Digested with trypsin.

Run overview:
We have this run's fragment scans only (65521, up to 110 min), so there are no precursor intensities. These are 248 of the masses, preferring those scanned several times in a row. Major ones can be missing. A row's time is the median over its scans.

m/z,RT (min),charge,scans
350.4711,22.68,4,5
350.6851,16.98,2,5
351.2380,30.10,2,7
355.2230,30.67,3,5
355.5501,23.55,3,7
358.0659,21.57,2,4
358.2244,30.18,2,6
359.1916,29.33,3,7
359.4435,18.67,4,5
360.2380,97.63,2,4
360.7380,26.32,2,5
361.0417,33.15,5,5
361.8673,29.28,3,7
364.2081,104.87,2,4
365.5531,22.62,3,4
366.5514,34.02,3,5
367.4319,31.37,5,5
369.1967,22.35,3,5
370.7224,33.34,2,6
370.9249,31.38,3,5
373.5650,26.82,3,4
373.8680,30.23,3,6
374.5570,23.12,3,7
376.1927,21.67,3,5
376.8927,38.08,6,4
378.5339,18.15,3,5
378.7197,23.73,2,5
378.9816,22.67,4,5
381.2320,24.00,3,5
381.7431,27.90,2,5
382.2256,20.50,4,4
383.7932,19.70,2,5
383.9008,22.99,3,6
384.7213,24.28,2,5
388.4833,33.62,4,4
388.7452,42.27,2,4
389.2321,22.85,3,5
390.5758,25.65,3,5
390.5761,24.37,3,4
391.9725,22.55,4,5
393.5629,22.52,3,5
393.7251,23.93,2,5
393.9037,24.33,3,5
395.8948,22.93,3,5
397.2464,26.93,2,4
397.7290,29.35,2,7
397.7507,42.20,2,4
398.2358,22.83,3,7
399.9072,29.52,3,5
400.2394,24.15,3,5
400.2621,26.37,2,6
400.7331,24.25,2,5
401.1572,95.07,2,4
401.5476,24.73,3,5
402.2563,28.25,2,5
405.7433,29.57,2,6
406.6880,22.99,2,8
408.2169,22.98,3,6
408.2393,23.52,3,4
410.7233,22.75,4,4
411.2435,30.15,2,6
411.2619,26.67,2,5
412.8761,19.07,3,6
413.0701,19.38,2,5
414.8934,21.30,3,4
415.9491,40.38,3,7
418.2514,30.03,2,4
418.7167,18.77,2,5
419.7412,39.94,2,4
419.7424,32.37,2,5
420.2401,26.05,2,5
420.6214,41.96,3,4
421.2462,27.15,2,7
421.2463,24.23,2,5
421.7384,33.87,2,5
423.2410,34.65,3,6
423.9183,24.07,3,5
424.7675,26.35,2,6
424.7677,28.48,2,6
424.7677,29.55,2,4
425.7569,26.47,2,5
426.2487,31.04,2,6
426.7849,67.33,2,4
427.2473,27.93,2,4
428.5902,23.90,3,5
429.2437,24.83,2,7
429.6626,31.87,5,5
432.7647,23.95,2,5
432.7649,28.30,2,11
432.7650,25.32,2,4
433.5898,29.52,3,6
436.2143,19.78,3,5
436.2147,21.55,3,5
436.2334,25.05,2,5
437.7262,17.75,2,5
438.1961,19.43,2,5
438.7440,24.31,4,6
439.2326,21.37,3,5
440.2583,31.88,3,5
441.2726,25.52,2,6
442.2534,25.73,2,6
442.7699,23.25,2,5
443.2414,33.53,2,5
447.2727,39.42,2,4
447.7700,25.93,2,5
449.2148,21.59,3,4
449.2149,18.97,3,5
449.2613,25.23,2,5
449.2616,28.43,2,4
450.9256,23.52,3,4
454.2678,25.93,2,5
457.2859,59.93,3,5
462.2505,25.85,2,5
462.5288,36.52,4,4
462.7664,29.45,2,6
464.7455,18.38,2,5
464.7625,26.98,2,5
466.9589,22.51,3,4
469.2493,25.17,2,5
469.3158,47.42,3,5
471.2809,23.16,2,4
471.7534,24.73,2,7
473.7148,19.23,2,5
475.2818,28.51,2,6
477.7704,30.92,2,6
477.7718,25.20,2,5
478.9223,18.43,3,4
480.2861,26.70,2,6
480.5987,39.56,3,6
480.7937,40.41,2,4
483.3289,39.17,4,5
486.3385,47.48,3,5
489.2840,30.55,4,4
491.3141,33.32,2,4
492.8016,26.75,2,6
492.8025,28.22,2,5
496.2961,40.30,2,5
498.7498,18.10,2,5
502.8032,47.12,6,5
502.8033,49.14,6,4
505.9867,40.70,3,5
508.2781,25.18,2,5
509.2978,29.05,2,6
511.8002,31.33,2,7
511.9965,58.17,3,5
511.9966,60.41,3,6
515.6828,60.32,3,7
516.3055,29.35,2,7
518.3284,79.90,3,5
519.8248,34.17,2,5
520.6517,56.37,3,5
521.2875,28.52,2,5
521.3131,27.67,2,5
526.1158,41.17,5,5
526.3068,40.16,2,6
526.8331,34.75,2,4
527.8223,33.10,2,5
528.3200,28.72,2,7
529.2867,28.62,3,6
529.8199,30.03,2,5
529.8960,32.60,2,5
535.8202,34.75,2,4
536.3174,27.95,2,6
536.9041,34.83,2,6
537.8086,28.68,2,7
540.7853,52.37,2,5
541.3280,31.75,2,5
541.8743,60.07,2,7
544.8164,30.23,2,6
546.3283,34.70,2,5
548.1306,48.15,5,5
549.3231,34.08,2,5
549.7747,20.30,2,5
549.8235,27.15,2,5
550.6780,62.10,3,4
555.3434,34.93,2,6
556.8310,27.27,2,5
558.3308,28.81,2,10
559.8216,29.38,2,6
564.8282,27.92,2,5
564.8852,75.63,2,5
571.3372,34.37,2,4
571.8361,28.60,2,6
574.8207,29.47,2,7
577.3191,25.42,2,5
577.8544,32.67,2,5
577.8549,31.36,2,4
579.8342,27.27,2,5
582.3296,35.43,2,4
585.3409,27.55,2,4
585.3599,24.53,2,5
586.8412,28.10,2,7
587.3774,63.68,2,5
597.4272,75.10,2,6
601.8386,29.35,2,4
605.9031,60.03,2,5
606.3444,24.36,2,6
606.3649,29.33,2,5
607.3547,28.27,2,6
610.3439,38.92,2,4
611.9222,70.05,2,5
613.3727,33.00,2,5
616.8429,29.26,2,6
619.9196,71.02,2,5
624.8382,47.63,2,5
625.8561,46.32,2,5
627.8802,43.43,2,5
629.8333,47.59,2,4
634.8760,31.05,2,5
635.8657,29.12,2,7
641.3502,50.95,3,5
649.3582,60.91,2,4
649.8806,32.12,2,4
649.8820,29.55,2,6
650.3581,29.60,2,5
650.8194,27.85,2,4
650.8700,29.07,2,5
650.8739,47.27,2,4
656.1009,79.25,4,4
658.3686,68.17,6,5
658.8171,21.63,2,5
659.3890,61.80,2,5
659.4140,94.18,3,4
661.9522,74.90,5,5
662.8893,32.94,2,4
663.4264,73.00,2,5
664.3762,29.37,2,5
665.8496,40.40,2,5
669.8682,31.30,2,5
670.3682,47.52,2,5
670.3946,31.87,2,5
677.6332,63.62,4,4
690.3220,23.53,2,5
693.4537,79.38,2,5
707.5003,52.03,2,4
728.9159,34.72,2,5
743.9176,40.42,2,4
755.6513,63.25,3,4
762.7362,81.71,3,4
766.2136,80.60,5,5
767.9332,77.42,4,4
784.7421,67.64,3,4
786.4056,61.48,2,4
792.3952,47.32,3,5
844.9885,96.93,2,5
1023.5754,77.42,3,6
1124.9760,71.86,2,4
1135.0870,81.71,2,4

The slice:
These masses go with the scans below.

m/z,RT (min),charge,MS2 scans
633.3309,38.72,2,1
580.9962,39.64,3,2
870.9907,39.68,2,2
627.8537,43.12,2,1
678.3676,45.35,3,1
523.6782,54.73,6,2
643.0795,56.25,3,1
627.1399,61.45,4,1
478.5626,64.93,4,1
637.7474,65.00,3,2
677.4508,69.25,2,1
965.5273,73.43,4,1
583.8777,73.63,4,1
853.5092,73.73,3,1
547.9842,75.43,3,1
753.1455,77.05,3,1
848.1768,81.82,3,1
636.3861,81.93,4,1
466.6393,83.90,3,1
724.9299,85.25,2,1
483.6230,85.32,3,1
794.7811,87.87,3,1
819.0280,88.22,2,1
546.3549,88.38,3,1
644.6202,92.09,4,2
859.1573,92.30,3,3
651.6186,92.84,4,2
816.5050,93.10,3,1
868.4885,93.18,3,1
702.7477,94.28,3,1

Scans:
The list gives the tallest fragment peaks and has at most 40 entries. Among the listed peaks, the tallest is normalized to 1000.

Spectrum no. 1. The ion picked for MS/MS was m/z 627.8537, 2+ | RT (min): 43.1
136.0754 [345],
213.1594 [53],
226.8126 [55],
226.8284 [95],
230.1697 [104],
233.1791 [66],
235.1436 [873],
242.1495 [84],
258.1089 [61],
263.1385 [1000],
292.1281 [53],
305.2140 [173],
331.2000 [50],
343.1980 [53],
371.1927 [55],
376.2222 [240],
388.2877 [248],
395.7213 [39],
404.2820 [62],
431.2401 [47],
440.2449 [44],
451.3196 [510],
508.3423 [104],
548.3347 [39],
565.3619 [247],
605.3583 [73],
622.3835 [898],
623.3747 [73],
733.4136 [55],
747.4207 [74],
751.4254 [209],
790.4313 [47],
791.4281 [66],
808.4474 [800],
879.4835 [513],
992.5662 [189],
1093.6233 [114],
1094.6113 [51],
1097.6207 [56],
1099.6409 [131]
Fragment ions:
136.0754 → Imm-Y
213.1594 → internal-VL
235.1436 → a2
242.1495 → internal-LAG
258.1089 → internal-AGE
263.1385 → b2
305.2140 → whole tag
371.1927 → internal-LAGE
376.2222 → b3
395.7213 → y5-H2O 2+
431.2401 → y6-H2O 2+
440.2449 → y6 2+
451.3196 → y1
548.3347 → y2-NH3
565.3619 → y2
605.3583 → y3-NH3
622.3835 → y3
733.4136 → y4-H2O
751.4254 → y4
790.4313 → y5-H2O
808.4474 → y5
879.4835 → y6
992.5662 → y7
Possible identities:
1) YVLAGEGNK[TMTpro] (0.99)

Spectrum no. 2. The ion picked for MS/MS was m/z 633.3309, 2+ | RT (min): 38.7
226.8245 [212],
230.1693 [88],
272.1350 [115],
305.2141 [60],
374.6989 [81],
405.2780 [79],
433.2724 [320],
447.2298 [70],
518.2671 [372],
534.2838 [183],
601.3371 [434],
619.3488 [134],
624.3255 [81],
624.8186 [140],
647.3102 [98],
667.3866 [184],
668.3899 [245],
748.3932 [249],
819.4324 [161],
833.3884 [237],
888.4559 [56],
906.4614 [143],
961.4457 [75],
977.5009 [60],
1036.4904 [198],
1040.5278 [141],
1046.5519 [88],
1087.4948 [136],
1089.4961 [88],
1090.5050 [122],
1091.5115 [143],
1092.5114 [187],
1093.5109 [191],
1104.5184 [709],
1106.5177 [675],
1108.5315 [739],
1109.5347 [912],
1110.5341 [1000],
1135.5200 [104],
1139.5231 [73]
Fragment ions:
272.1350 → y2-NH3
305.2141 → whole tag
405.2780 → a1
433.2724 → b1
447.2298 → y4
518.2671 → y5
601.3371 → b2-H2O
619.3488 → b2
624.3255 → p-H2O 2+
624.8186 → p-NH3 2+
647.3102 → y6
748.3932 → b3
819.4324 → b4
833.3884 → y7
888.4559 → b5-H2O
906.4614 → b5
977.5009 → b6
Possible identities:
1) [TMTpro]-QWEASANR (0.99)

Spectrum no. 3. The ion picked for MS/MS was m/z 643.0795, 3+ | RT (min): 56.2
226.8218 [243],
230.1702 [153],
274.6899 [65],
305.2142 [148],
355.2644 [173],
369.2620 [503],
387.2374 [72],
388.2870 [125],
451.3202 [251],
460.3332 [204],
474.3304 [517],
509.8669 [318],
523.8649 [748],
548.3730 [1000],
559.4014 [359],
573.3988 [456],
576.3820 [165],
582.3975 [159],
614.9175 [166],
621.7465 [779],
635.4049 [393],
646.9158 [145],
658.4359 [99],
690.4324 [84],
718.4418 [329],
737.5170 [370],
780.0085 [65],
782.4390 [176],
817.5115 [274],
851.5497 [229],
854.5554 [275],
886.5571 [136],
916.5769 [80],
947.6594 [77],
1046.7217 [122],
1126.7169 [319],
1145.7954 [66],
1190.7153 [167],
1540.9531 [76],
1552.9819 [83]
Fragment ions:
274.6899 → y2 2+
305.2142 → whole tag
369.2620 → b1 2+
451.3202 → y1
474.3304 → b3 2+
523.8649 → b4 2+
548.3730 → y2
573.3988 → b5 2+
621.7465 → p-CH4SO 3+
635.4049 → y3
646.9158 → b6 2+
690.4324 → b7 2+
718.4418 → y4-CH4SO
737.5170 → b1
782.4390 → y4
817.5115 → y5-CH4SO
916.5769 → y6-CH4SO
947.6594 → b3
1046.7217 → b4
1126.7169 → y8-CH4SO
1145.7954 → b5
1190.7153 → y8
Possible identities:
1) [TMTpro]-K[TMTpro]PLVVM[Oxidation]SPK[TMTpro] (0.99)

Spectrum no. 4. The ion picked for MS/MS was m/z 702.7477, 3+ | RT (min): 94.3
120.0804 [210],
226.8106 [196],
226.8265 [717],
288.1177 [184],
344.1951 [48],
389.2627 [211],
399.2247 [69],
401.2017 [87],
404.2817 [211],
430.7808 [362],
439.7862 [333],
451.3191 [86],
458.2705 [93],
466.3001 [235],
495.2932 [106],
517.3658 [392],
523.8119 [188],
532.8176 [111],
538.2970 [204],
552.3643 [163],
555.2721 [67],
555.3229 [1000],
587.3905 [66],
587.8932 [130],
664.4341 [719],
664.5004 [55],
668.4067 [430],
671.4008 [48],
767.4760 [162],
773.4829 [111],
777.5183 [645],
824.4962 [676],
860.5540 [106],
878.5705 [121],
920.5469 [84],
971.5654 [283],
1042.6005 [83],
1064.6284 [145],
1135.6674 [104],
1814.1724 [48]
Fragment ions:
120.0804 → Imm-F
288.1177 → internal-TAD
344.1951 → y3-NH3
401.2017 → internal-LTAD
404.2817 → b1
458.2705 → y4
517.3658 → b2
538.2970 → y5-NH3
555.3229 → y5
664.4341 → b3
668.4067 → y6
767.4760 → y7
777.5183 → b4
824.4962 → y8
860.5540 → b5-H2O
878.5705 → b5
971.5654 → y9
1042.6005 → y10
1064.6284 → b7
1135.6674 → b8
Possible identities:
1) [TMTpro]-VIFLTADAFGVLPPVSR (0.99)

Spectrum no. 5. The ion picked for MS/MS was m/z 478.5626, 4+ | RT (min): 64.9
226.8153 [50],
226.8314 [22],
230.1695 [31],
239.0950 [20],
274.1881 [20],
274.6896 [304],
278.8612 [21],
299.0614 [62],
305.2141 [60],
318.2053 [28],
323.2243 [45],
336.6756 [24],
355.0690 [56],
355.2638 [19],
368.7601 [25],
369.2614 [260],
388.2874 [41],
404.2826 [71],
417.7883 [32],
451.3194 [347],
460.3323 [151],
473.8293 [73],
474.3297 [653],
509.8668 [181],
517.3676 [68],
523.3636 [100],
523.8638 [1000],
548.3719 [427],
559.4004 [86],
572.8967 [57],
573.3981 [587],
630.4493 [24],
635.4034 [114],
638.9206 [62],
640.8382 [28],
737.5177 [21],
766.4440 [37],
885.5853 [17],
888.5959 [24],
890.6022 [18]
Compared with scan 3, this peptide measures about 16.00 Da lighter. Recurring here: that scan's b1 2+, b3 2+, b4 2+, b5 2+, y1, y2, y2 2+ and y3. Moved by the same mass, divided by the ion's charge: scan 3's b6 2+ to 638.9206, y4 to 766.4440.
Fragment ions:
274.6896 → y2 2+
305.2141 → whole tag
318.2053 → y3 2+
369.2614 → b1 2+
417.7883 → b2 2+
451.3194 → y1
474.3297 → b3 2+
523.8638 → b4 2+
548.3719 → y2
573.3981 → b5 2+
635.4034 → y3
638.9206 → b6 2+
737.5177 → b1
766.4440 → y4
Possible identities:
1) [TMTpro]-K[TMTpro]PLVVMSPK[TMTpro] (0.99)

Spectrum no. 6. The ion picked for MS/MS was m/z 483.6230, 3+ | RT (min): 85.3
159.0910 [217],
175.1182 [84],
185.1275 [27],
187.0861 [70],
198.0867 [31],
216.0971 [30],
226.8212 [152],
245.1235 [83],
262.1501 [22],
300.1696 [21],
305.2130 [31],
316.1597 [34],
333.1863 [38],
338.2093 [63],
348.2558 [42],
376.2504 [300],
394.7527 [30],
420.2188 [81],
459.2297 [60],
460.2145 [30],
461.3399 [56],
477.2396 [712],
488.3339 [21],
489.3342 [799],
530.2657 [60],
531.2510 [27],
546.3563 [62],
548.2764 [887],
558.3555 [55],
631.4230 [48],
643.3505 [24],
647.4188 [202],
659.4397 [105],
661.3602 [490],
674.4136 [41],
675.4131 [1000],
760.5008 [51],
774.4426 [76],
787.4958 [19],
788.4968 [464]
Fragment ions:
159.0910 → Imm-W
175.1182 → y1
185.1275 → internal-LA
198.0867 → internal-AGS-H2O
216.0971 → internal-AGS
245.1235 → y2-NH3
262.1501 → y2
300.1696 → internal-LW
305.2130 → whole tag
316.1597 → y3-NH3
333.1863 → y3
348.2558 → a1
376.2504 → b1
420.2188 → y4
459.2297 → y5-H2O
460.2145 → y5-NH3
461.3399 → a2
477.2396 → y5
489.3342 → b2
530.2657 → y6-H2O
531.2510 → y6-NH3
548.2764 → y6
643.3505 → y7-H2O
647.4188 → a3
661.3602 → y7
675.4131 → b3
760.5008 → a4
774.4426 → y8
788.4968 → b4
Possible identities:
1) [TMTpro]-ALWLLAGSASR (0.99)

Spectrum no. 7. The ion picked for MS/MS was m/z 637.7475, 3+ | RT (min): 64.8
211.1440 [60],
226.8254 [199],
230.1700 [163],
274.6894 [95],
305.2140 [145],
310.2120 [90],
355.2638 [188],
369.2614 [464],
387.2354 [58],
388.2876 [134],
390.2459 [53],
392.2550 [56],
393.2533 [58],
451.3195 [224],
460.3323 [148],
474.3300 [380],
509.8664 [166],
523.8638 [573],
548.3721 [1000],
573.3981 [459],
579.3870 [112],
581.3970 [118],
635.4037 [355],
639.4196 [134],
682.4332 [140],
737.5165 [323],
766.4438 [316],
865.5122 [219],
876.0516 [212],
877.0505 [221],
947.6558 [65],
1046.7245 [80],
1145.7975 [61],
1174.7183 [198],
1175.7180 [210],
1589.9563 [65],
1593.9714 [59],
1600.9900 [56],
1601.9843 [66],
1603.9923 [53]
Same neutral mass as scan 5, at another charge and at about the same time. Shared peaks include scan 5's b3 2+, b4 2+, b5 2+, y1, y2, y2 2+, y3 and y4.
Fragment ions:
211.1440 → internal-PL
274.6894 → y2 2+
305.2140 → whole tag
310.2120 → internal-PLV
369.2614 → b1 2+
451.3195 → y1
474.3300 → b3 2+
523.8638 → b4 2+
548.3721 → y2
573.3981 → b5 2+
635.4037 → y3
682.4332 → b7 2+
737.5165 → b1
766.4438 → y4
865.5122 → y5
947.6558 → b3
1046.7245 → b4
1145.7975 → b5
1174.7183 → y8
1175.7180 → y8 isotope
Possible identities:
1) [TMTpro]-K[TMTpro]PLVVMSPK[TMTpro] (0.99)

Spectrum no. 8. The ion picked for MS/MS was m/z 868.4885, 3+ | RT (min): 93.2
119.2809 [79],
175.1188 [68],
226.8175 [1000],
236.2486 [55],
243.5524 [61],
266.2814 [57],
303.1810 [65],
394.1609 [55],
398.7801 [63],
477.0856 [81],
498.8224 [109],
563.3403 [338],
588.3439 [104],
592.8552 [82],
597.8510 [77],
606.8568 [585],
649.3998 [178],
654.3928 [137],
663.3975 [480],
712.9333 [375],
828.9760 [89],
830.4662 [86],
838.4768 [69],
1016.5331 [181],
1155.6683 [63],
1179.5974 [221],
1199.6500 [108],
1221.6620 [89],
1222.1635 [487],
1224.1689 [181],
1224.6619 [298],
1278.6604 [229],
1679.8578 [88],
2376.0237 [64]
Fragment ions:
175.1188 → y1
303.1810 → y2
498.8224 → b4 2+
563.3403 → b5 2+
588.3439 → y5
597.8510 → b6-H2O 2+
606.8568 → b6 2+
654.3928 → b7-H2O 2+
663.3975 → b7 2+
712.9333 → b8 2+
830.4662 → y7
1016.5331 → y9
1179.5974 → y10
1278.6604 → y11
Possible identities:
1) [TMTpro]-K[TMTpro]STAESIVYS[Formyl]ALETLAQR (0.85)

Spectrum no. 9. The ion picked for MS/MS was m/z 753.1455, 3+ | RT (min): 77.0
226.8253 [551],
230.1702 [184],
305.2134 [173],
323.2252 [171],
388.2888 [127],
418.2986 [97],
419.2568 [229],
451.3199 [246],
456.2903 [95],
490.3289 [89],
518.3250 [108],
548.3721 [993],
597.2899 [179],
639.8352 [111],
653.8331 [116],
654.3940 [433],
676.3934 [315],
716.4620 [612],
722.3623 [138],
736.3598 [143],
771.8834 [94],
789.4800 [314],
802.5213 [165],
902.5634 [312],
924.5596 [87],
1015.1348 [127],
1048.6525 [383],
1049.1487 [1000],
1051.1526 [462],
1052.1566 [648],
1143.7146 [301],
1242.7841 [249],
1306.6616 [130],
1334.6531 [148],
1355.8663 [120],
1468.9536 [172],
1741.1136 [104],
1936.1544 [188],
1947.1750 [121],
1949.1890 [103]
Fragment ions:
305.2134 → whole tag
419.2568 → b1
456.2903 → y4
490.3289 → a2
518.3250 → b2
654.3940 → y6
676.3934 → b4
789.4800 → b5
802.5213 → b10 2+
902.5634 → b6
1143.7146 → y8
1242.7841 → y9
1355.8663 → y10
1468.9536 → y11
Possible identities:
1) [TMTpro]-NVTGILIVGK[TMTpro]PTPALR (0.99)

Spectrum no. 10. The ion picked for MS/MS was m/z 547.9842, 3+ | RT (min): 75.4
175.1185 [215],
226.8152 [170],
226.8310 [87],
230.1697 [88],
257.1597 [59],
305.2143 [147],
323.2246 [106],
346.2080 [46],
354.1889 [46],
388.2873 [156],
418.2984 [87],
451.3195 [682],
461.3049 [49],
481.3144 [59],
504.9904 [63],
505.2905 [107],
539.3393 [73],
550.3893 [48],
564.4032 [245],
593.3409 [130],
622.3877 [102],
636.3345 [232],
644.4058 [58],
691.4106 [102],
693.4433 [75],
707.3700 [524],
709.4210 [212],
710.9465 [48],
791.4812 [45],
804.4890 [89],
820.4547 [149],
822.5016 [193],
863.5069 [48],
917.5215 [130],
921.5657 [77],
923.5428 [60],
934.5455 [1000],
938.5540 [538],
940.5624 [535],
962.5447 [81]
Fragment ions:
305.2143 → whole tag
451.3195 → y1
505.2905 → b2
564.4032 → y2
636.3345 → b3
693.4433 → y3
707.3700 → b4
820.4547 → b5
Possible identities:
1) [TMTpro]-AEMALEELK[TMTpro] (0.99)
Likely also present: [TMTpro]-FGLSLVR, charge 2, m/z 548.35; its peaks: y1 175.1185, b3 622.3877, y6 644.4058, b4 709.4210, b5 822.5016, b6 921.5657

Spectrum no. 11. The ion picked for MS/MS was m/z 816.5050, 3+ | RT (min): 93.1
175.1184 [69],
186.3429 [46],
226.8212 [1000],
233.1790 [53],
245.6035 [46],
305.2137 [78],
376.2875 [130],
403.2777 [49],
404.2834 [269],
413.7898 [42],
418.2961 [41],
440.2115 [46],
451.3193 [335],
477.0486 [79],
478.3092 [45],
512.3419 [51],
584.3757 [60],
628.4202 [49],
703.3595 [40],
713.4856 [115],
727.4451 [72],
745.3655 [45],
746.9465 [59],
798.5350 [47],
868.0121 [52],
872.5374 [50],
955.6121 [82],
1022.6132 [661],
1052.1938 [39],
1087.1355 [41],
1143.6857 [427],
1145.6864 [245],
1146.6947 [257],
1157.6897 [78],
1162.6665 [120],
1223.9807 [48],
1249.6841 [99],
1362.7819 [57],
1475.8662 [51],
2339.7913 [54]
Fragment ions:
175.1184 → y1
305.2137 → whole tag
376.2875 → a1
404.2834 → b1
713.4856 → b4
727.4451 → y6
746.9465 → y13 2+
868.0121 → y15 2+
955.6121 → b6
1022.6132 → y18 2+
1162.6665 → y10-NH3
1362.7819 → y12-NH3
1475.8662 → y13-NH3
Possible identities:
1) [TMTpro]-VPLVLELLSPAQRPLQITR (0.90)

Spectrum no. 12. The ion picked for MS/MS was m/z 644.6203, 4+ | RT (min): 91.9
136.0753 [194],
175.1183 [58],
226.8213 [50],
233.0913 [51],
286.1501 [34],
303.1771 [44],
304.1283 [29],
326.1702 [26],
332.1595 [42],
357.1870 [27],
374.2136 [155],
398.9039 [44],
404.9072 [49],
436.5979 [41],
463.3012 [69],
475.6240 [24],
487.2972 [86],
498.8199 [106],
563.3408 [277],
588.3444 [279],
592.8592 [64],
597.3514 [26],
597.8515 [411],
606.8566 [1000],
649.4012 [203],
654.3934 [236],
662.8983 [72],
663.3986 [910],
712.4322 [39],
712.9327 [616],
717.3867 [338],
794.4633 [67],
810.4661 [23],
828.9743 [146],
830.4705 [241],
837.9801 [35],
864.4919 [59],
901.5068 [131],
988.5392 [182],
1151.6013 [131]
Compared with scan 8, the neutral mass is about 27.99 Da lighter. The peaks in common include scan 8's b5 2+, b6 2+, b7 2+, b8 2+, y1, y2, y5 and y7. Moved by the same mass: scan 8's y9 to 988.5392, y10 to 1151.6013.
Fragment ions:
136.0753 → Imm-Y
175.1183 → y1
286.1501 → y2-NH3
303.1771 → y2
357.1870 → y3-NH3
374.2136 → y3
463.3012 → b3 2+
487.2972 → y4
498.8199 → b4 2+
563.3408 → b5 2+
588.3444 → y5
597.8515 → b6-H2O 2+
606.8566 → b6 2+
654.3934 → b7-H2O 2+
663.3986 → b7 2+
712.9327 → b8 2+
717.3867 → y6
794.4633 → b9 2+
828.9743 → b10-H2O 2+
830.4705 → y7
837.9801 → b10 2+
864.4919 → b11-H2O 2+
901.5068 → y8
988.5392 → y9
1151.6013 → y10
Possible identities:
1) [TMTpro]-K[TMTpro]STAESIVYSALETLAQR (0.99)

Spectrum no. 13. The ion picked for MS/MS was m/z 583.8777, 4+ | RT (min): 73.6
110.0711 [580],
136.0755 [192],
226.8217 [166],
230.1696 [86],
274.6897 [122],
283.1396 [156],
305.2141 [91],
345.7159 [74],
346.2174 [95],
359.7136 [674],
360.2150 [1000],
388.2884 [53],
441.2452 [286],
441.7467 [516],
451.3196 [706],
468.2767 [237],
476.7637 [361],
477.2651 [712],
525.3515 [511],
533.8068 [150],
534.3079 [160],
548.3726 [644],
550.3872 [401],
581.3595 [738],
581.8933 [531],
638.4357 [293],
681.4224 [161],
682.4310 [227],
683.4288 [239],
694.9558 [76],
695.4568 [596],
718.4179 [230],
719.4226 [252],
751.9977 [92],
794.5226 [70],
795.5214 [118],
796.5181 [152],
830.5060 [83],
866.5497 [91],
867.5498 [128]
Fragment ions:
274.6897 → y2 2+
283.1396 → internal-PGQ
305.2141 → whole tag
451.3196 → y1
525.3515 → b4 2+
548.3726 → y2
581.8933 → b5 2+
638.4357 → b6 2+
695.4568 → b7 2+
751.9977 → b8 2+
830.5060 → y5
Possible identities:
1) [TMTpro]-K[TMTpro]QALILNLPGQPK[TMTpro] (0.99)

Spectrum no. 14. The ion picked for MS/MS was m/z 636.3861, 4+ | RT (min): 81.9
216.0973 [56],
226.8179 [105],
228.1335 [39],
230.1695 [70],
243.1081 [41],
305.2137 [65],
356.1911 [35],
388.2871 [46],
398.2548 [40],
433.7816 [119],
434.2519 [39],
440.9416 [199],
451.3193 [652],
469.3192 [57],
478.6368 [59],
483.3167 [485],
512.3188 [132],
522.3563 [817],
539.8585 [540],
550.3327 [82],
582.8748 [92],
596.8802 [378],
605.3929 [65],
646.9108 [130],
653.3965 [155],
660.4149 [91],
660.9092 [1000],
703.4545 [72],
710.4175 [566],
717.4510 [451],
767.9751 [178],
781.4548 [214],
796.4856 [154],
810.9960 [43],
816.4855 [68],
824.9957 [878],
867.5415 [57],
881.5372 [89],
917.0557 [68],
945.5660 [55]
Fragment ions:
216.0973 → internal-TGG
228.1335 → internal-IN
243.1081 → internal-NQ
305.2137 → whole tag
356.1911 → internal-INQ
433.7816 → b2 2+
434.2519 → b1
451.3193 → y1
483.3167 → b3 2+
522.3563 → y2
539.8585 → b4 2+
596.8802 → b5 2+
653.3965 → y3
660.9092 → b6 2+
710.4175 → y4
717.4510 → b7 2+
767.9751 → b8 2+
781.4548 → y5
796.4856 → b9 2+
816.4855 → b10-NH3 2+
824.9957 → b10 2+
881.5372 → b11 2+
917.0557 → b12 2+
945.5660 → b13 2+
Possible identities:
1) [TMTpro]-EK[TMTpro]VINQLTGGLAGMAK[TMTpro] (0.99)

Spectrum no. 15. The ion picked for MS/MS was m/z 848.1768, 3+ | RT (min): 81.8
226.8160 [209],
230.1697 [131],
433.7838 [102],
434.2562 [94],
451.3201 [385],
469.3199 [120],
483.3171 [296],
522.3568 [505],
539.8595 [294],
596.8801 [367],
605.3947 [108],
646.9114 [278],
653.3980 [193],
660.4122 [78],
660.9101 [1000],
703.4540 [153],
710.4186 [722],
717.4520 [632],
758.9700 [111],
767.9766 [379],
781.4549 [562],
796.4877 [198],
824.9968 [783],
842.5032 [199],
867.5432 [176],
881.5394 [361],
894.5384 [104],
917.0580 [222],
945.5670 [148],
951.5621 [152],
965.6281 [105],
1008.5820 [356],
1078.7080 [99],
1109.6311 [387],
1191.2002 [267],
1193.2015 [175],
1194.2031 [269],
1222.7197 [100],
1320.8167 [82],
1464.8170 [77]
Same neutral mass as scan 14, in a different charge state and at about the same time. Recurring here: that scan's b11 2+, b12 2+, b13 2+, y1, y2, y3, y4 and y5.
Fragment ions:
433.7838 → b2 2+
434.2562 → b1
451.3201 → y1
483.3171 → b3 2+
522.3568 → y2
539.8595 → b4 2+
596.8801 → b5 2+
653.3980 → y3
660.9101 → b6 2+
710.4186 → y4
717.4520 → b7 2+
758.9700 → b8-H2O 2+
767.9766 → b8 2+
781.4549 → y5
796.4877 → b9 2+
824.9968 → b10 2+
842.5032 → p-NH3 3+
881.5394 → b11 2+
894.5384 → y6
917.0580 → b12 2+
945.5670 → b13 2+
951.5621 → y7
965.6281 → b3
1008.5820 → y8
1078.7080 → b4
1109.6311 → y9
1222.7197 → y10
1320.8167 → b6
1464.8170 → y12
Possible identities:
1) [TMTpro]-EK[TMTpro]VINQLTGGLAGMAK[TMTpro] (0.99)

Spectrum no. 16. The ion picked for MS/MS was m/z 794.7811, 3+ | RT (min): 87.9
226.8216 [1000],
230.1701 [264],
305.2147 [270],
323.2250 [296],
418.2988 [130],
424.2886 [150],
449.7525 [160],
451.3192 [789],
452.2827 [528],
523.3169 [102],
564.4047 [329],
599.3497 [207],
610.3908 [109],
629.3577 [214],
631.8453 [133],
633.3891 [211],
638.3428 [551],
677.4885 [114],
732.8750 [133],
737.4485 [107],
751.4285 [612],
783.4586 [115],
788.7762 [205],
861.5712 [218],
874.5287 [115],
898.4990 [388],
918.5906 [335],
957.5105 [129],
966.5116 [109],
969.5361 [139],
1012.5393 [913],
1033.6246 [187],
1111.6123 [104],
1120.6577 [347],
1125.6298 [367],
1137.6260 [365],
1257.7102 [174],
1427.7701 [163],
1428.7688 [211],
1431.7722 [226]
Fragment ions:
305.2147 → whole tag
424.2886 → a1
451.3192 → y1
452.2827 → b1
523.3169 → b2
564.4047 → y2
629.3577 → y9 2+
631.8453 → b8 2+
638.3428 → b3
677.4885 → y3
732.8750 → b10 2+
751.4285 → b4
788.7762 → p-H2O 3+
861.5712 → y5
898.4990 → b5
918.5906 → y6
957.5105 → b15-H2O 2+
966.5116 → b15 2+
1012.5393 → b6
1033.6246 → y7
1120.6577 → y8
1125.6298 → b7
1257.7102 → y9
Possible identities:
1) [TMTpro]-FADLFNIHSDGPSLLK[TMTpro] (0.99)

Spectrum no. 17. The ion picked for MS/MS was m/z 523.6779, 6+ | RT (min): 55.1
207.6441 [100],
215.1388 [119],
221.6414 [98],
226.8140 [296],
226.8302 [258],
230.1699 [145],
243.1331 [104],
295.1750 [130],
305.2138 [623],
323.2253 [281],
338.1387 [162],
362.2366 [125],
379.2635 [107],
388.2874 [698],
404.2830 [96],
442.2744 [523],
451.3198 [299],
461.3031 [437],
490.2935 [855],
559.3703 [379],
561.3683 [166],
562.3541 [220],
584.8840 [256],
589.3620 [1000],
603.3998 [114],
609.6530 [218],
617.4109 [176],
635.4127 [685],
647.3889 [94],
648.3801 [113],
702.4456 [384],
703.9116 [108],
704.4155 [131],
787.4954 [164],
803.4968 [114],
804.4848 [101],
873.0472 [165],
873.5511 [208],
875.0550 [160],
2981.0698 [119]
Fragment ions:
305.2138 → whole tag
362.2366 → b1
451.3198 → y1
490.2935 → b2
559.3703 → y4 2+
561.3683 → a3
589.3620 → b3
617.4109 → b6 2+
635.4127 → y9 3+
702.4456 → b4
787.4954 → internal-PGTVK[TMTpro]
Possible identities:
1) [TMTpro]-GQVLVK[TMTpro]PGTVK[TMTpro]PHK[TMTpro]K[TMTpro] (0.99)

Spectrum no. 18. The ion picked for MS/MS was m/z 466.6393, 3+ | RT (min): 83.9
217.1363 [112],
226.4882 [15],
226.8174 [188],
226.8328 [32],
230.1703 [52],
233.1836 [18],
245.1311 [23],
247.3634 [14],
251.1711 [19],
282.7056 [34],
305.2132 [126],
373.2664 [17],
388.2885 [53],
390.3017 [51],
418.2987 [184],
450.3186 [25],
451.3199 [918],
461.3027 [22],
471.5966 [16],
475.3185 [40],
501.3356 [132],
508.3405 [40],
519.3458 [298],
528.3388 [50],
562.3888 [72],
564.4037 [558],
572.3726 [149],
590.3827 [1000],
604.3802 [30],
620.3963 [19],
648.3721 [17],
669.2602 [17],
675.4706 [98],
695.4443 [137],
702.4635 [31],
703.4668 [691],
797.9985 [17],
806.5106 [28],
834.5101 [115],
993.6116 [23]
Fragment ions:
217.1363 → internal-LM-CO
245.1311 → internal-LM
282.7056 → y2 2+
305.2132 → whole tag
390.3017 → a1
418.2987 → b1
451.3199 → y1
501.3356 → b2-H2O
519.3458 → b2
562.3888 → a3
564.4037 → y2
572.3726 → b3-H2O
590.3827 → b3
675.4706 → a4
695.4443 → y3
703.4668 → b4
806.5106 → a5
834.5101 → b5
Possible identities:
1) [TMTpro]-LTALMLK[TMTpro] (0.98)

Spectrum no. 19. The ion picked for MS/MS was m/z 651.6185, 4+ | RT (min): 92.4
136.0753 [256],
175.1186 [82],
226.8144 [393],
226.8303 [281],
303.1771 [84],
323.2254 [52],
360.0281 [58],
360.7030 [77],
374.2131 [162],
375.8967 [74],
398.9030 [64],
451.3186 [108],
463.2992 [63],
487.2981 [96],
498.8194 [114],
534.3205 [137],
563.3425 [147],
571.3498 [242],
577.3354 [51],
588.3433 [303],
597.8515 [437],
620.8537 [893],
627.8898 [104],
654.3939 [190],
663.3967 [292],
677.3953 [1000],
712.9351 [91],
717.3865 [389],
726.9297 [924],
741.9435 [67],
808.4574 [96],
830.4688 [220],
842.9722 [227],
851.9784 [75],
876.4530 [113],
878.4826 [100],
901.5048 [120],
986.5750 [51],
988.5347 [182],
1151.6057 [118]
The same neutral mass as scan 8, at another charge. A modification may sit on another residue here, which would move the fragments between the two sites. Shared peaks include scan 8's b4 2+, b5 2+, y1, y2, y5 and y7.
Fragment ions:
136.0753 → Imm-Y
175.1186 → y1
303.1771 → y2
374.2131 → y3
463.2992 → b3 2+
487.2981 → y4
498.8194 → b4 2+
563.3425 → b5 2+
588.3433 → y5
620.8537 → b6 2+
677.3953 → b7 2+
717.3865 → y6
726.9297 → b8 2+
808.4574 → b9 2+
830.4688 → y7
842.9722 → b10-H2O 2+
851.9784 → b10 2+
878.4826 → b11-H2O 2+
901.5048 → y8
988.5347 → y9
1151.6057 → y10
Possible identities:
1) [TMTpro]-K[TMTpro]STAES[Formyl]IVYSALETLAQR (0.90)

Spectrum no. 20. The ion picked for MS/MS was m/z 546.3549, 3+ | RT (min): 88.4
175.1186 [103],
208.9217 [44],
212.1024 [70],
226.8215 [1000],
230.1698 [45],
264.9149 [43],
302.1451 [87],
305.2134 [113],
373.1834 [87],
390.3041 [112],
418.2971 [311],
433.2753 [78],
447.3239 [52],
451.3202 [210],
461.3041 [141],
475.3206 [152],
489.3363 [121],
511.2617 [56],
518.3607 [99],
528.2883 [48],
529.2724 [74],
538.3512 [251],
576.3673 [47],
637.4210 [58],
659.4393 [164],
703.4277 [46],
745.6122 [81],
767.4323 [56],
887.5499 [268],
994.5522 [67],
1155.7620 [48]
Fragment ions:
305.2134 → whole tag
390.3041 → a1
418.2971 → b1
451.3202 → y1
518.3607 → a2
538.3512 → y2
637.4210 → y3
659.4393 → b3
887.5499 → b5
Possible identities:
1) [TMTpro]-IQLLDLVSK[TMTpro] (0.99)

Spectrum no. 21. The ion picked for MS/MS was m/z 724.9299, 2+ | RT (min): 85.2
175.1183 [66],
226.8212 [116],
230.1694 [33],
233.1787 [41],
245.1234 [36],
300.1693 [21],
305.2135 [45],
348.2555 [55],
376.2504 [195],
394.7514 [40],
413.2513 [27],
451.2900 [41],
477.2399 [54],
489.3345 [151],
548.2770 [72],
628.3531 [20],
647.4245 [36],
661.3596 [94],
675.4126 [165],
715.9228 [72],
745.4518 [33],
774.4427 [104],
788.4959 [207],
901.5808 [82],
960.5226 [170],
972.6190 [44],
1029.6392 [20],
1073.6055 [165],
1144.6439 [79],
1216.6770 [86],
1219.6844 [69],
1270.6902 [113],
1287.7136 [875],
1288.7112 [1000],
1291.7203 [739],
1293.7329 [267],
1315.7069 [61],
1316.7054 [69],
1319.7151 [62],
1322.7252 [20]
The same neutral mass as scan 6, in a different charge state and at about the same time. The peaks in common include that scan's b2, b3, b4, y1, y5, y6, y7 and y8.
Fragment ions:
175.1183 → y1
245.1234 → y2-NH3
305.2135 → whole tag
348.2555 → a1
376.2504 → b1
413.2513 → internal-LWL
477.2399 → y5
489.3345 → b2
548.2770 → y6
661.3596 → y7
675.4126 → b3
715.9228 → p-H2O 2+
774.4427 → y8
788.4959 → b4
901.5808 → b5
960.5226 → y9
972.6190 → b6
1029.6392 → b7
1073.6055 → y10
Possible identities:
1) [TMTpro]-ALWLLAGSASR (0.99)

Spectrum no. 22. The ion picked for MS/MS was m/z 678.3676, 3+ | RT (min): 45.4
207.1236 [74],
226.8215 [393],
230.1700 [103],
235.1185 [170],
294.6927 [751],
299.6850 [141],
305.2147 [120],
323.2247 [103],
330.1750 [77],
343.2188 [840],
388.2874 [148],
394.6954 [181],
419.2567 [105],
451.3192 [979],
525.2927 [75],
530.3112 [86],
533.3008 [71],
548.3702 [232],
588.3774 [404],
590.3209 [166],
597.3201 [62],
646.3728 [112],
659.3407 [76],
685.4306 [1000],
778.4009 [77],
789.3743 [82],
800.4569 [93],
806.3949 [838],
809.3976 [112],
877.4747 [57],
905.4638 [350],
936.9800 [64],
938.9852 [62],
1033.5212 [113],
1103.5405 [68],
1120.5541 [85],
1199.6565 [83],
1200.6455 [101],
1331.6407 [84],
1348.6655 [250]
Fragment ions:
207.1236 → internal-PH-CO
235.1185 → internal-PH
294.6927 → y2 2+
305.2147 → whole tag
343.2188 → y3 2+
419.2567 → b1
451.3192 → y1
533.3008 → b2
588.3774 → y2
590.3209 → b3
659.3407 → b4-H2O
685.4306 → y3
778.4009 → a5
789.3743 → b5-NH3
800.4569 → y4
806.3949 → b5
877.4747 → a6
905.4638 → b6
1033.5212 → b7
1120.5541 → b8
1331.6407 → b10-NH3
1348.6655 → b10
Possible identities:
1) [TMTpro]-NNGSEVQSLDPHK[TMTpro] (0.99)

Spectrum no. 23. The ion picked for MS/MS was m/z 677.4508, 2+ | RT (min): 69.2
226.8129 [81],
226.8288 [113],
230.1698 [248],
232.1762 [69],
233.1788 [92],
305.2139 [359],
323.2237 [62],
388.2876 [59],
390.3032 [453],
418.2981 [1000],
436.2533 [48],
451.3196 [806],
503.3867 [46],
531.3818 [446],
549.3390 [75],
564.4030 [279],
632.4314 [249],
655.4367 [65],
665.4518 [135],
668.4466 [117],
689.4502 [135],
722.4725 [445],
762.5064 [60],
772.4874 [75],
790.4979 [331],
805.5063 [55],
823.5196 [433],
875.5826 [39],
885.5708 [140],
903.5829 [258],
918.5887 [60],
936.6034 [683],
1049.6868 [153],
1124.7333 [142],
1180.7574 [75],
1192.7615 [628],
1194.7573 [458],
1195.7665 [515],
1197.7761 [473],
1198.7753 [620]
Fragment ions:
305.2139 → whole tag
390.3032 → a1
418.2981 → b1
451.3196 → y1
503.3867 → a2
531.3818 → b2
564.4030 → y2
632.4314 → b3
665.4518 → y3
668.4466 → p-H2O 2+
689.4502 → b4
722.4725 → y4
762.5064 → a5
772.4874 → b5-H2O
790.4979 → b5
805.5063 → y5-H2O
823.5196 → y5
875.5826 → a6
885.5708 → b6-H2O
903.5829 → b6
918.5887 → y6-H2O
936.6034 → y6
Possible identities:
1) [TMTpro]-ILTGTIK[TMTpro] (0.99)

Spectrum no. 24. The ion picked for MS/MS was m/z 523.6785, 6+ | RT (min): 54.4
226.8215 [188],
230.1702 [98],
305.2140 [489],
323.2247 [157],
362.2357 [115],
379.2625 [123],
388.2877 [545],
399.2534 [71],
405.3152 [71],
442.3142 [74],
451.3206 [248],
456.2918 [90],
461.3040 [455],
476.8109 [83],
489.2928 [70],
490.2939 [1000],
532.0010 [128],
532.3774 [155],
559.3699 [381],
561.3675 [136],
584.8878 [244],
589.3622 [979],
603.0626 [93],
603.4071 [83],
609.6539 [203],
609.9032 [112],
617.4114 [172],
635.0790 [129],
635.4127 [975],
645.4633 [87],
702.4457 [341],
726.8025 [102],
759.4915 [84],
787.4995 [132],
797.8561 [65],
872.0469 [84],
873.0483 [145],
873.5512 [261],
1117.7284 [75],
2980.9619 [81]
The same precursor as scan 17. The peaks in common include scan 17's b1, b2, b3, b4, b6 2+, y1, y4 2+ and y9 3+.
Fragment ions:
305.2140 → whole tag
362.2357 → b1
442.3142 → y2 2+
451.3206 → y1
490.2939 → b2
532.3774 → internal-VK[TMTpro]
559.3699 → y4 2+
561.3675 → a3
589.3622 → b3
603.0626 → y8 3+
617.4114 → b6 2+
635.4127 → y9 3+
645.4633 → internal-LVK[TMTpro]
702.4457 → b4
787.4995 → internal-PGTVK[TMTpro]
1117.7284 → y4
Possible identities:
1) [TMTpro]-GQVLVK[TMTpro]PGTVK[TMTpro]PHK[TMTpro]K[TMTpro] (0.99)

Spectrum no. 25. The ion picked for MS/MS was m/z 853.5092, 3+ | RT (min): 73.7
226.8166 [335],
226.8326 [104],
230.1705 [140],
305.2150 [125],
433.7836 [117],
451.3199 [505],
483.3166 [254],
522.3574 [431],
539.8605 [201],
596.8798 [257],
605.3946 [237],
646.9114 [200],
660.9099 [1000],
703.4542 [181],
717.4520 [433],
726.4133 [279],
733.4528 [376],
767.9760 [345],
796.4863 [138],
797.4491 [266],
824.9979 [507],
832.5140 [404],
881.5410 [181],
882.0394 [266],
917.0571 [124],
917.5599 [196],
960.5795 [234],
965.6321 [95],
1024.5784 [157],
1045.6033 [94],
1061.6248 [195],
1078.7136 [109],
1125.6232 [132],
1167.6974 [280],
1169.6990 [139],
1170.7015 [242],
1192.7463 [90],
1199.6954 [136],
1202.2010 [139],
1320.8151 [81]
Compared with scan 14, the neutral mass is about 15.99 Da heavier. The peaks in common include scan 14's b7 2+, b8 2+, b9 2+, b10 2+, b11 2+, b12 2+, y1 and y2. Shifted by that mass: scan 14's y4 to 726.4133, y5 to 797.4491.
Fragment ions:
305.2150 → whole tag
433.7836 → b2 2+
451.3199 → y1
483.3166 → b3 2+
522.3574 → y2
539.8605 → b4 2+
596.8798 → b5 2+
605.3946 → y3-CH4SO
660.9099 → b6 2+
717.4520 → b7 2+
726.4133 → y4
733.4528 → y5-CH4SO
767.9760 → b8 2+
796.4863 → b9 2+
797.4491 → y5
824.9979 → b10 2+
881.5410 → b11 2+
882.0394 → b11 2+ isotope
917.0571 → b12 2+
917.5599 → b12 2+ isotope
960.5795 → y8-CH4SO
965.6321 → b3
1024.5784 → y8
1045.6033 → b15-H2O 2+
1061.6248 → y9-CH4SO
1078.7136 → b4
1125.6232 → y9
1192.7463 → b5
1320.8151 → b6
Possible identities:
1) [TMTpro]-EK[TMTpro]VINQLTGGLAGM[Oxidation]AK[TMTpro] (0.98)

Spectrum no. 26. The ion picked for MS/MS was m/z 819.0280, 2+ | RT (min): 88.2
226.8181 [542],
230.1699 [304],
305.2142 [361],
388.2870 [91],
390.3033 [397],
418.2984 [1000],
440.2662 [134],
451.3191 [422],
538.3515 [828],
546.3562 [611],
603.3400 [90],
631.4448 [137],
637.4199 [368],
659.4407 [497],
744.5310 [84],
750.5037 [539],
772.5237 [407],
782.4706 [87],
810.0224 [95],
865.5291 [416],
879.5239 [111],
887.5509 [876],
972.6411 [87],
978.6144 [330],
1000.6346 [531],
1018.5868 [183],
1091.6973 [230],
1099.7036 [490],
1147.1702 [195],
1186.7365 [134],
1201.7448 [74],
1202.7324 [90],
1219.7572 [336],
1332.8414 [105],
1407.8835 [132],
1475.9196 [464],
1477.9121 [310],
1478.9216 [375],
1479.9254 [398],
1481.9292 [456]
Same neutral mass as scan 20, in a different charge state and at about the same time. Recurring here: scan 20's b1, b3, b5, y1, y2 and y3.
Fragment ions:
305.2142 → whole tag
390.3033 → a1
418.2984 → b1
451.3191 → y1
538.3515 → y2
546.3562 → b2
631.4448 → a3
637.4199 → y3
659.4407 → b3
744.5310 → a4
750.5037 → y4
772.5237 → b4
810.0224 → p-H2O 2+
865.5291 → y5
887.5509 → b5
972.6411 → a6
978.6144 → y6
1000.6346 → b6
1091.6973 → y7
1099.7036 → b7
1186.7365 → b8
1201.7448 → y8-H2O
1202.7324 → y8-NH3
1219.7572 → y8
Possible identities:
1) [TMTpro]-IQLLDLVSK[TMTpro] (0.99)

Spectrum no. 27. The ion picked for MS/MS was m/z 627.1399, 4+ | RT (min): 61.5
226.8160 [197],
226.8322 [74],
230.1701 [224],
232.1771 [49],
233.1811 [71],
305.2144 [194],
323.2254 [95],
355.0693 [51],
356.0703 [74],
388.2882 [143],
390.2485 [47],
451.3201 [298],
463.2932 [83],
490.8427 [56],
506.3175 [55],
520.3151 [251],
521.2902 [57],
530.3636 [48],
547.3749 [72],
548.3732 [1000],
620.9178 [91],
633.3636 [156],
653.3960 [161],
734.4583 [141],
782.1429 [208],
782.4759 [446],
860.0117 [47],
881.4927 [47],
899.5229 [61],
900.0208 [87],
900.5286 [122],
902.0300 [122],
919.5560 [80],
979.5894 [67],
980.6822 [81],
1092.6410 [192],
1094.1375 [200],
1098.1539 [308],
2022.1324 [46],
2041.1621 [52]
Fragment ions:
305.2144 → whole tag
451.3201 → y1
463.2932 → b3 2+
490.8427 → y3 2+
520.3151 → b4 2+
530.3636 → y2-H2O
548.3732 → y2
620.9178 → y5 2+
633.3636 → b6 2+
653.3960 → b9 3+
782.4759 → y8-NH3 2+
919.5560 → internal-PEFLK[TMTpro]
979.5894 → b9 2+
980.6822 → y3
Possible identities:
1) [TMTpro]-GMK[TMTpro]NPEFLK[TMTpro]PK[TMTpro] (0.99)

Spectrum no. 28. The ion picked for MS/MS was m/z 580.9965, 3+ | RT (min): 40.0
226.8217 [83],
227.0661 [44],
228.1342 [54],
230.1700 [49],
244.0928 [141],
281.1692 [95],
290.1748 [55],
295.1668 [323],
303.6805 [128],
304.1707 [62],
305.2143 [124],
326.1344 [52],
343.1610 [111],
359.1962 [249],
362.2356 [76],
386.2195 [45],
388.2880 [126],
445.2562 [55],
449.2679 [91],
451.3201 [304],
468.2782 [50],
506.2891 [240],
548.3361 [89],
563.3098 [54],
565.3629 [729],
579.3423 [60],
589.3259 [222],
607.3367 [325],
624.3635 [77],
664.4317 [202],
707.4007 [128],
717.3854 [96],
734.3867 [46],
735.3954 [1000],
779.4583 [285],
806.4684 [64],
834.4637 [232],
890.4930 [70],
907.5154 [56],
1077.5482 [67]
Fragment ions:
228.1342 → internal-QV
244.0928 → internal-QD
305.2143 → whole tag
343.1610 → internal-VQD
362.2356 → b1
445.2562 → y5-H2O 2+
449.2679 → b2
451.3201 → y1
506.2891 → b3
548.3361 → y2-NH3
565.3629 → y2
579.3423 → a4
589.3259 → b4-H2O
607.3367 → b4
664.4317 → y3
707.4007 → a5
717.3854 → b5-H2O
735.3954 → b5
779.4583 → y4
806.4684 → a6
834.4637 → b6
890.4930 → y5-NH3
907.5154 → y5
1077.5482 → b8
Possible identities:
1) [TMTpro]-GSGTQVQDVNK[TMTpro] (0.99)

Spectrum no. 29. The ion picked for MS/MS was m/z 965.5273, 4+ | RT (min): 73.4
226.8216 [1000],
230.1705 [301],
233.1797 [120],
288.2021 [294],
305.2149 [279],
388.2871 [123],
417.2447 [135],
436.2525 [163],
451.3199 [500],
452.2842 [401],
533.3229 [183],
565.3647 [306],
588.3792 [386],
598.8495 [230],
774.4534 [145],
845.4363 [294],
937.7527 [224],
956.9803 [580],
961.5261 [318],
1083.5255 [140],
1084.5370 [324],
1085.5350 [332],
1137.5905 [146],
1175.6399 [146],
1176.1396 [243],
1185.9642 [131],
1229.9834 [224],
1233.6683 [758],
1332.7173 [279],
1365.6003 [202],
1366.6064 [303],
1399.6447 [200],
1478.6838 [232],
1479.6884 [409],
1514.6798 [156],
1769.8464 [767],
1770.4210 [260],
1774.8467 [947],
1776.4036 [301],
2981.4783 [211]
Fragment ions: -
Possible identities: none found

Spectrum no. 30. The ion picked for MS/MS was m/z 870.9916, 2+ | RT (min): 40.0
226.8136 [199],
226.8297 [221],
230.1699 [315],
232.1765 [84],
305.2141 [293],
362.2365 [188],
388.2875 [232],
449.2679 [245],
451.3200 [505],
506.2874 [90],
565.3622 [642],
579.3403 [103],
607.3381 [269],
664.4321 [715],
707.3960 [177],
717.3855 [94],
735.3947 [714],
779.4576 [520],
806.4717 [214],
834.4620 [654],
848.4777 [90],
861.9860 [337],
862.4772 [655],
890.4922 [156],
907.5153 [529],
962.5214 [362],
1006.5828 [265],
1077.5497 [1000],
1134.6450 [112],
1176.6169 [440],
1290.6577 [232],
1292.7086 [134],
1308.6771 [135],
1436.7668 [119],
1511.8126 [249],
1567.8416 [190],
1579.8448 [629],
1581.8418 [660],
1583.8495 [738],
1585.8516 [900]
The same neutral mass as scan 28, at another charge and at about the same time. Recurring here: scan 28's b5, b6, b8, y1, y2, y3, y4 and y5.
Fragment ions:
305.2141 → whole tag
362.2365 → b1
449.2679 → b2
451.3200 → y1
506.2874 → b3
565.3622 → y2
579.3403 → a4
607.3381 → b4
664.4321 → y3
707.3960 → a5
717.3855 → b5-H2O
735.3947 → b5
779.4576 → y4
806.4717 → a6
834.4620 → b6
861.9860 → p-H2O 2+
862.4772 → p-NH3 2+
890.4922 → y5-NH3
907.5153 → y5
962.5214 → b7
1006.5828 → y6
1077.5497 → b8
1134.6450 → y7
1176.6169 → b9
1290.6577 → b10
1292.7086 → y9
Possible identities:
1) [TMTpro]-GSGTQVQDVNK[TMTpro] (0.99)

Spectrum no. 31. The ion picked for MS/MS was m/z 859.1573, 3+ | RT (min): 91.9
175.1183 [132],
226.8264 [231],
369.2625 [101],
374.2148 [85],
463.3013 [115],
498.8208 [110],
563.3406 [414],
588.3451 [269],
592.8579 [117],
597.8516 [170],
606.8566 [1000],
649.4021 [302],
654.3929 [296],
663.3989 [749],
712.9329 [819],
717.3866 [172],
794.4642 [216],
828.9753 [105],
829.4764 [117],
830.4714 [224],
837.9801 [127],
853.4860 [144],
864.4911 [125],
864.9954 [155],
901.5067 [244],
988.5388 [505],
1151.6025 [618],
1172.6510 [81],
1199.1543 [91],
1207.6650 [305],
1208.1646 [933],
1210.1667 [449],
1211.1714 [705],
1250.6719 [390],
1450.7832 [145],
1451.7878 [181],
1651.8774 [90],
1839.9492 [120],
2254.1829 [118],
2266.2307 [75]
The same neutral mass as scan 12, in a different charge state and at about the same time. Recurring here: that scan's y1, y3, y5, y6, y7, y8, y9 and y10.
Fragment ions:
175.1183 → y1
369.2625 → b1 2+
374.2148 → y3
463.3013 → b3 2+
498.8208 → b4 2+
563.3406 → b5 2+
588.3451 → y5
597.8516 → b6-H2O 2+
606.8566 → b6 2+
654.3929 → b7-H2O 2+
663.3989 → b7 2+
712.9329 → b8 2+
717.3866 → y6
794.4642 → b9 2+
828.9753 → b10-H2O 2+
829.4764 → b10-H2O 2+ isotope
830.4714 → y7
837.9801 → b10 2+
853.4860 → p-NH3 3+
864.4911 → b11-H2O 2+
864.9954 → b11-H2O 2+ isotope
901.5067 → y8
988.5388 → y9
1151.6025 → y10
1250.6719 → y11
1450.7832 → y13
1451.7878 → y13 isotope
Possible identities:
1) [TMTpro]-K[TMTpro]STAESIVYSALETLAQR (0.99)

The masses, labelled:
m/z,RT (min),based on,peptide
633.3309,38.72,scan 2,[TMTpro]-QWEASANR
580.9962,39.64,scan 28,[TMTpro]-GSGTQVQDVNK[TMTpro]
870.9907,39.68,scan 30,[TMTpro]-GSGTQVQDVNK[TMTpro]
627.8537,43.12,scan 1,YVLAGEGNK[TMTpro]
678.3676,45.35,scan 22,[TMTpro]-NNGSEVQSLDPHK[TMTpro]
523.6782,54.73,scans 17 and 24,[TMTpro]-GQVLVK[TMTpro]PGTVK[TMTpro]PHK[TMTpro]K[TMTpro]
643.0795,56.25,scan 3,[TMTpro]-K[TMTpro]PLVVM[Oxidation]SPK[TMTpro]
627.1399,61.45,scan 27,[TMTpro]-GMK[TMTpro]NPEFLK[TMTpro]PK[TMTpro]
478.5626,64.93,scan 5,[TMTpro]-K[TMTpro]PLVVMSPK[TMTpro]
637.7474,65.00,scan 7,[TMTpro]-K[TMTpro]PLVVMSPK[TMTpro]
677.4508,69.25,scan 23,[TMTpro]-ILTGTIK[TMTpro]
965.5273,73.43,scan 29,unknown
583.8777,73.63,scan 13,[TMTpro]-K[TMTpro]QALILNLPGQPK[TMTpro]
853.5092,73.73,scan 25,[TMTpro]-EK[TMTpro]VINQLTGGLAGM[Oxidation]AK[TMTpro]
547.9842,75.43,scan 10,[TMTpro]-AEMALEELK[TMTpro]
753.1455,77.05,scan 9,[TMTpro]-NVTGILIVGK[TMTpro]PTPALR
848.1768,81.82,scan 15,[TMTpro]-EK[TMTpro]VINQLTGGLAGMAK[TMTpro]
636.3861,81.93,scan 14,[TMTpro]-EK[TMTpro]VINQLTGGLAGMAK[TMTpro]
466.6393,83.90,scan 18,[TMTpro]-LTALMLK[TMTpro]
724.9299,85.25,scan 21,[TMTpro]-ALWLLAGSASR
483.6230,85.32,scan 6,[TMTpro]-ALWLLAGSASR
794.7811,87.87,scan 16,[TMTpro]-FADLFNIHSDGPSLLK[TMTpro]
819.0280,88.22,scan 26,[TMTpro]-IQLLDLVSK[TMTpro]
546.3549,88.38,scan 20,[TMTpro]-IQLLDLVSK[TMTpro]
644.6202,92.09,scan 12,[TMTpro]-K[TMTpro]STAESIVYSALETLAQR
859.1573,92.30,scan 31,[TMTpro]-K[TMTpro]STAESIVYSALETLAQR
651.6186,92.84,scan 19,[TMTpro]-K[TMTpro]STAES[Formyl]IVYSALETLAQR
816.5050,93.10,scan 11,[TMTpro]-VPLVLELLSPAQRPLQITR
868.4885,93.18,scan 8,[TMTpro]-K[TMTpro]STAESIVYS[Formyl]ALETLAQR
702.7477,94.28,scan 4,[TMTpro]-VIFLTADAFGVLPPVSR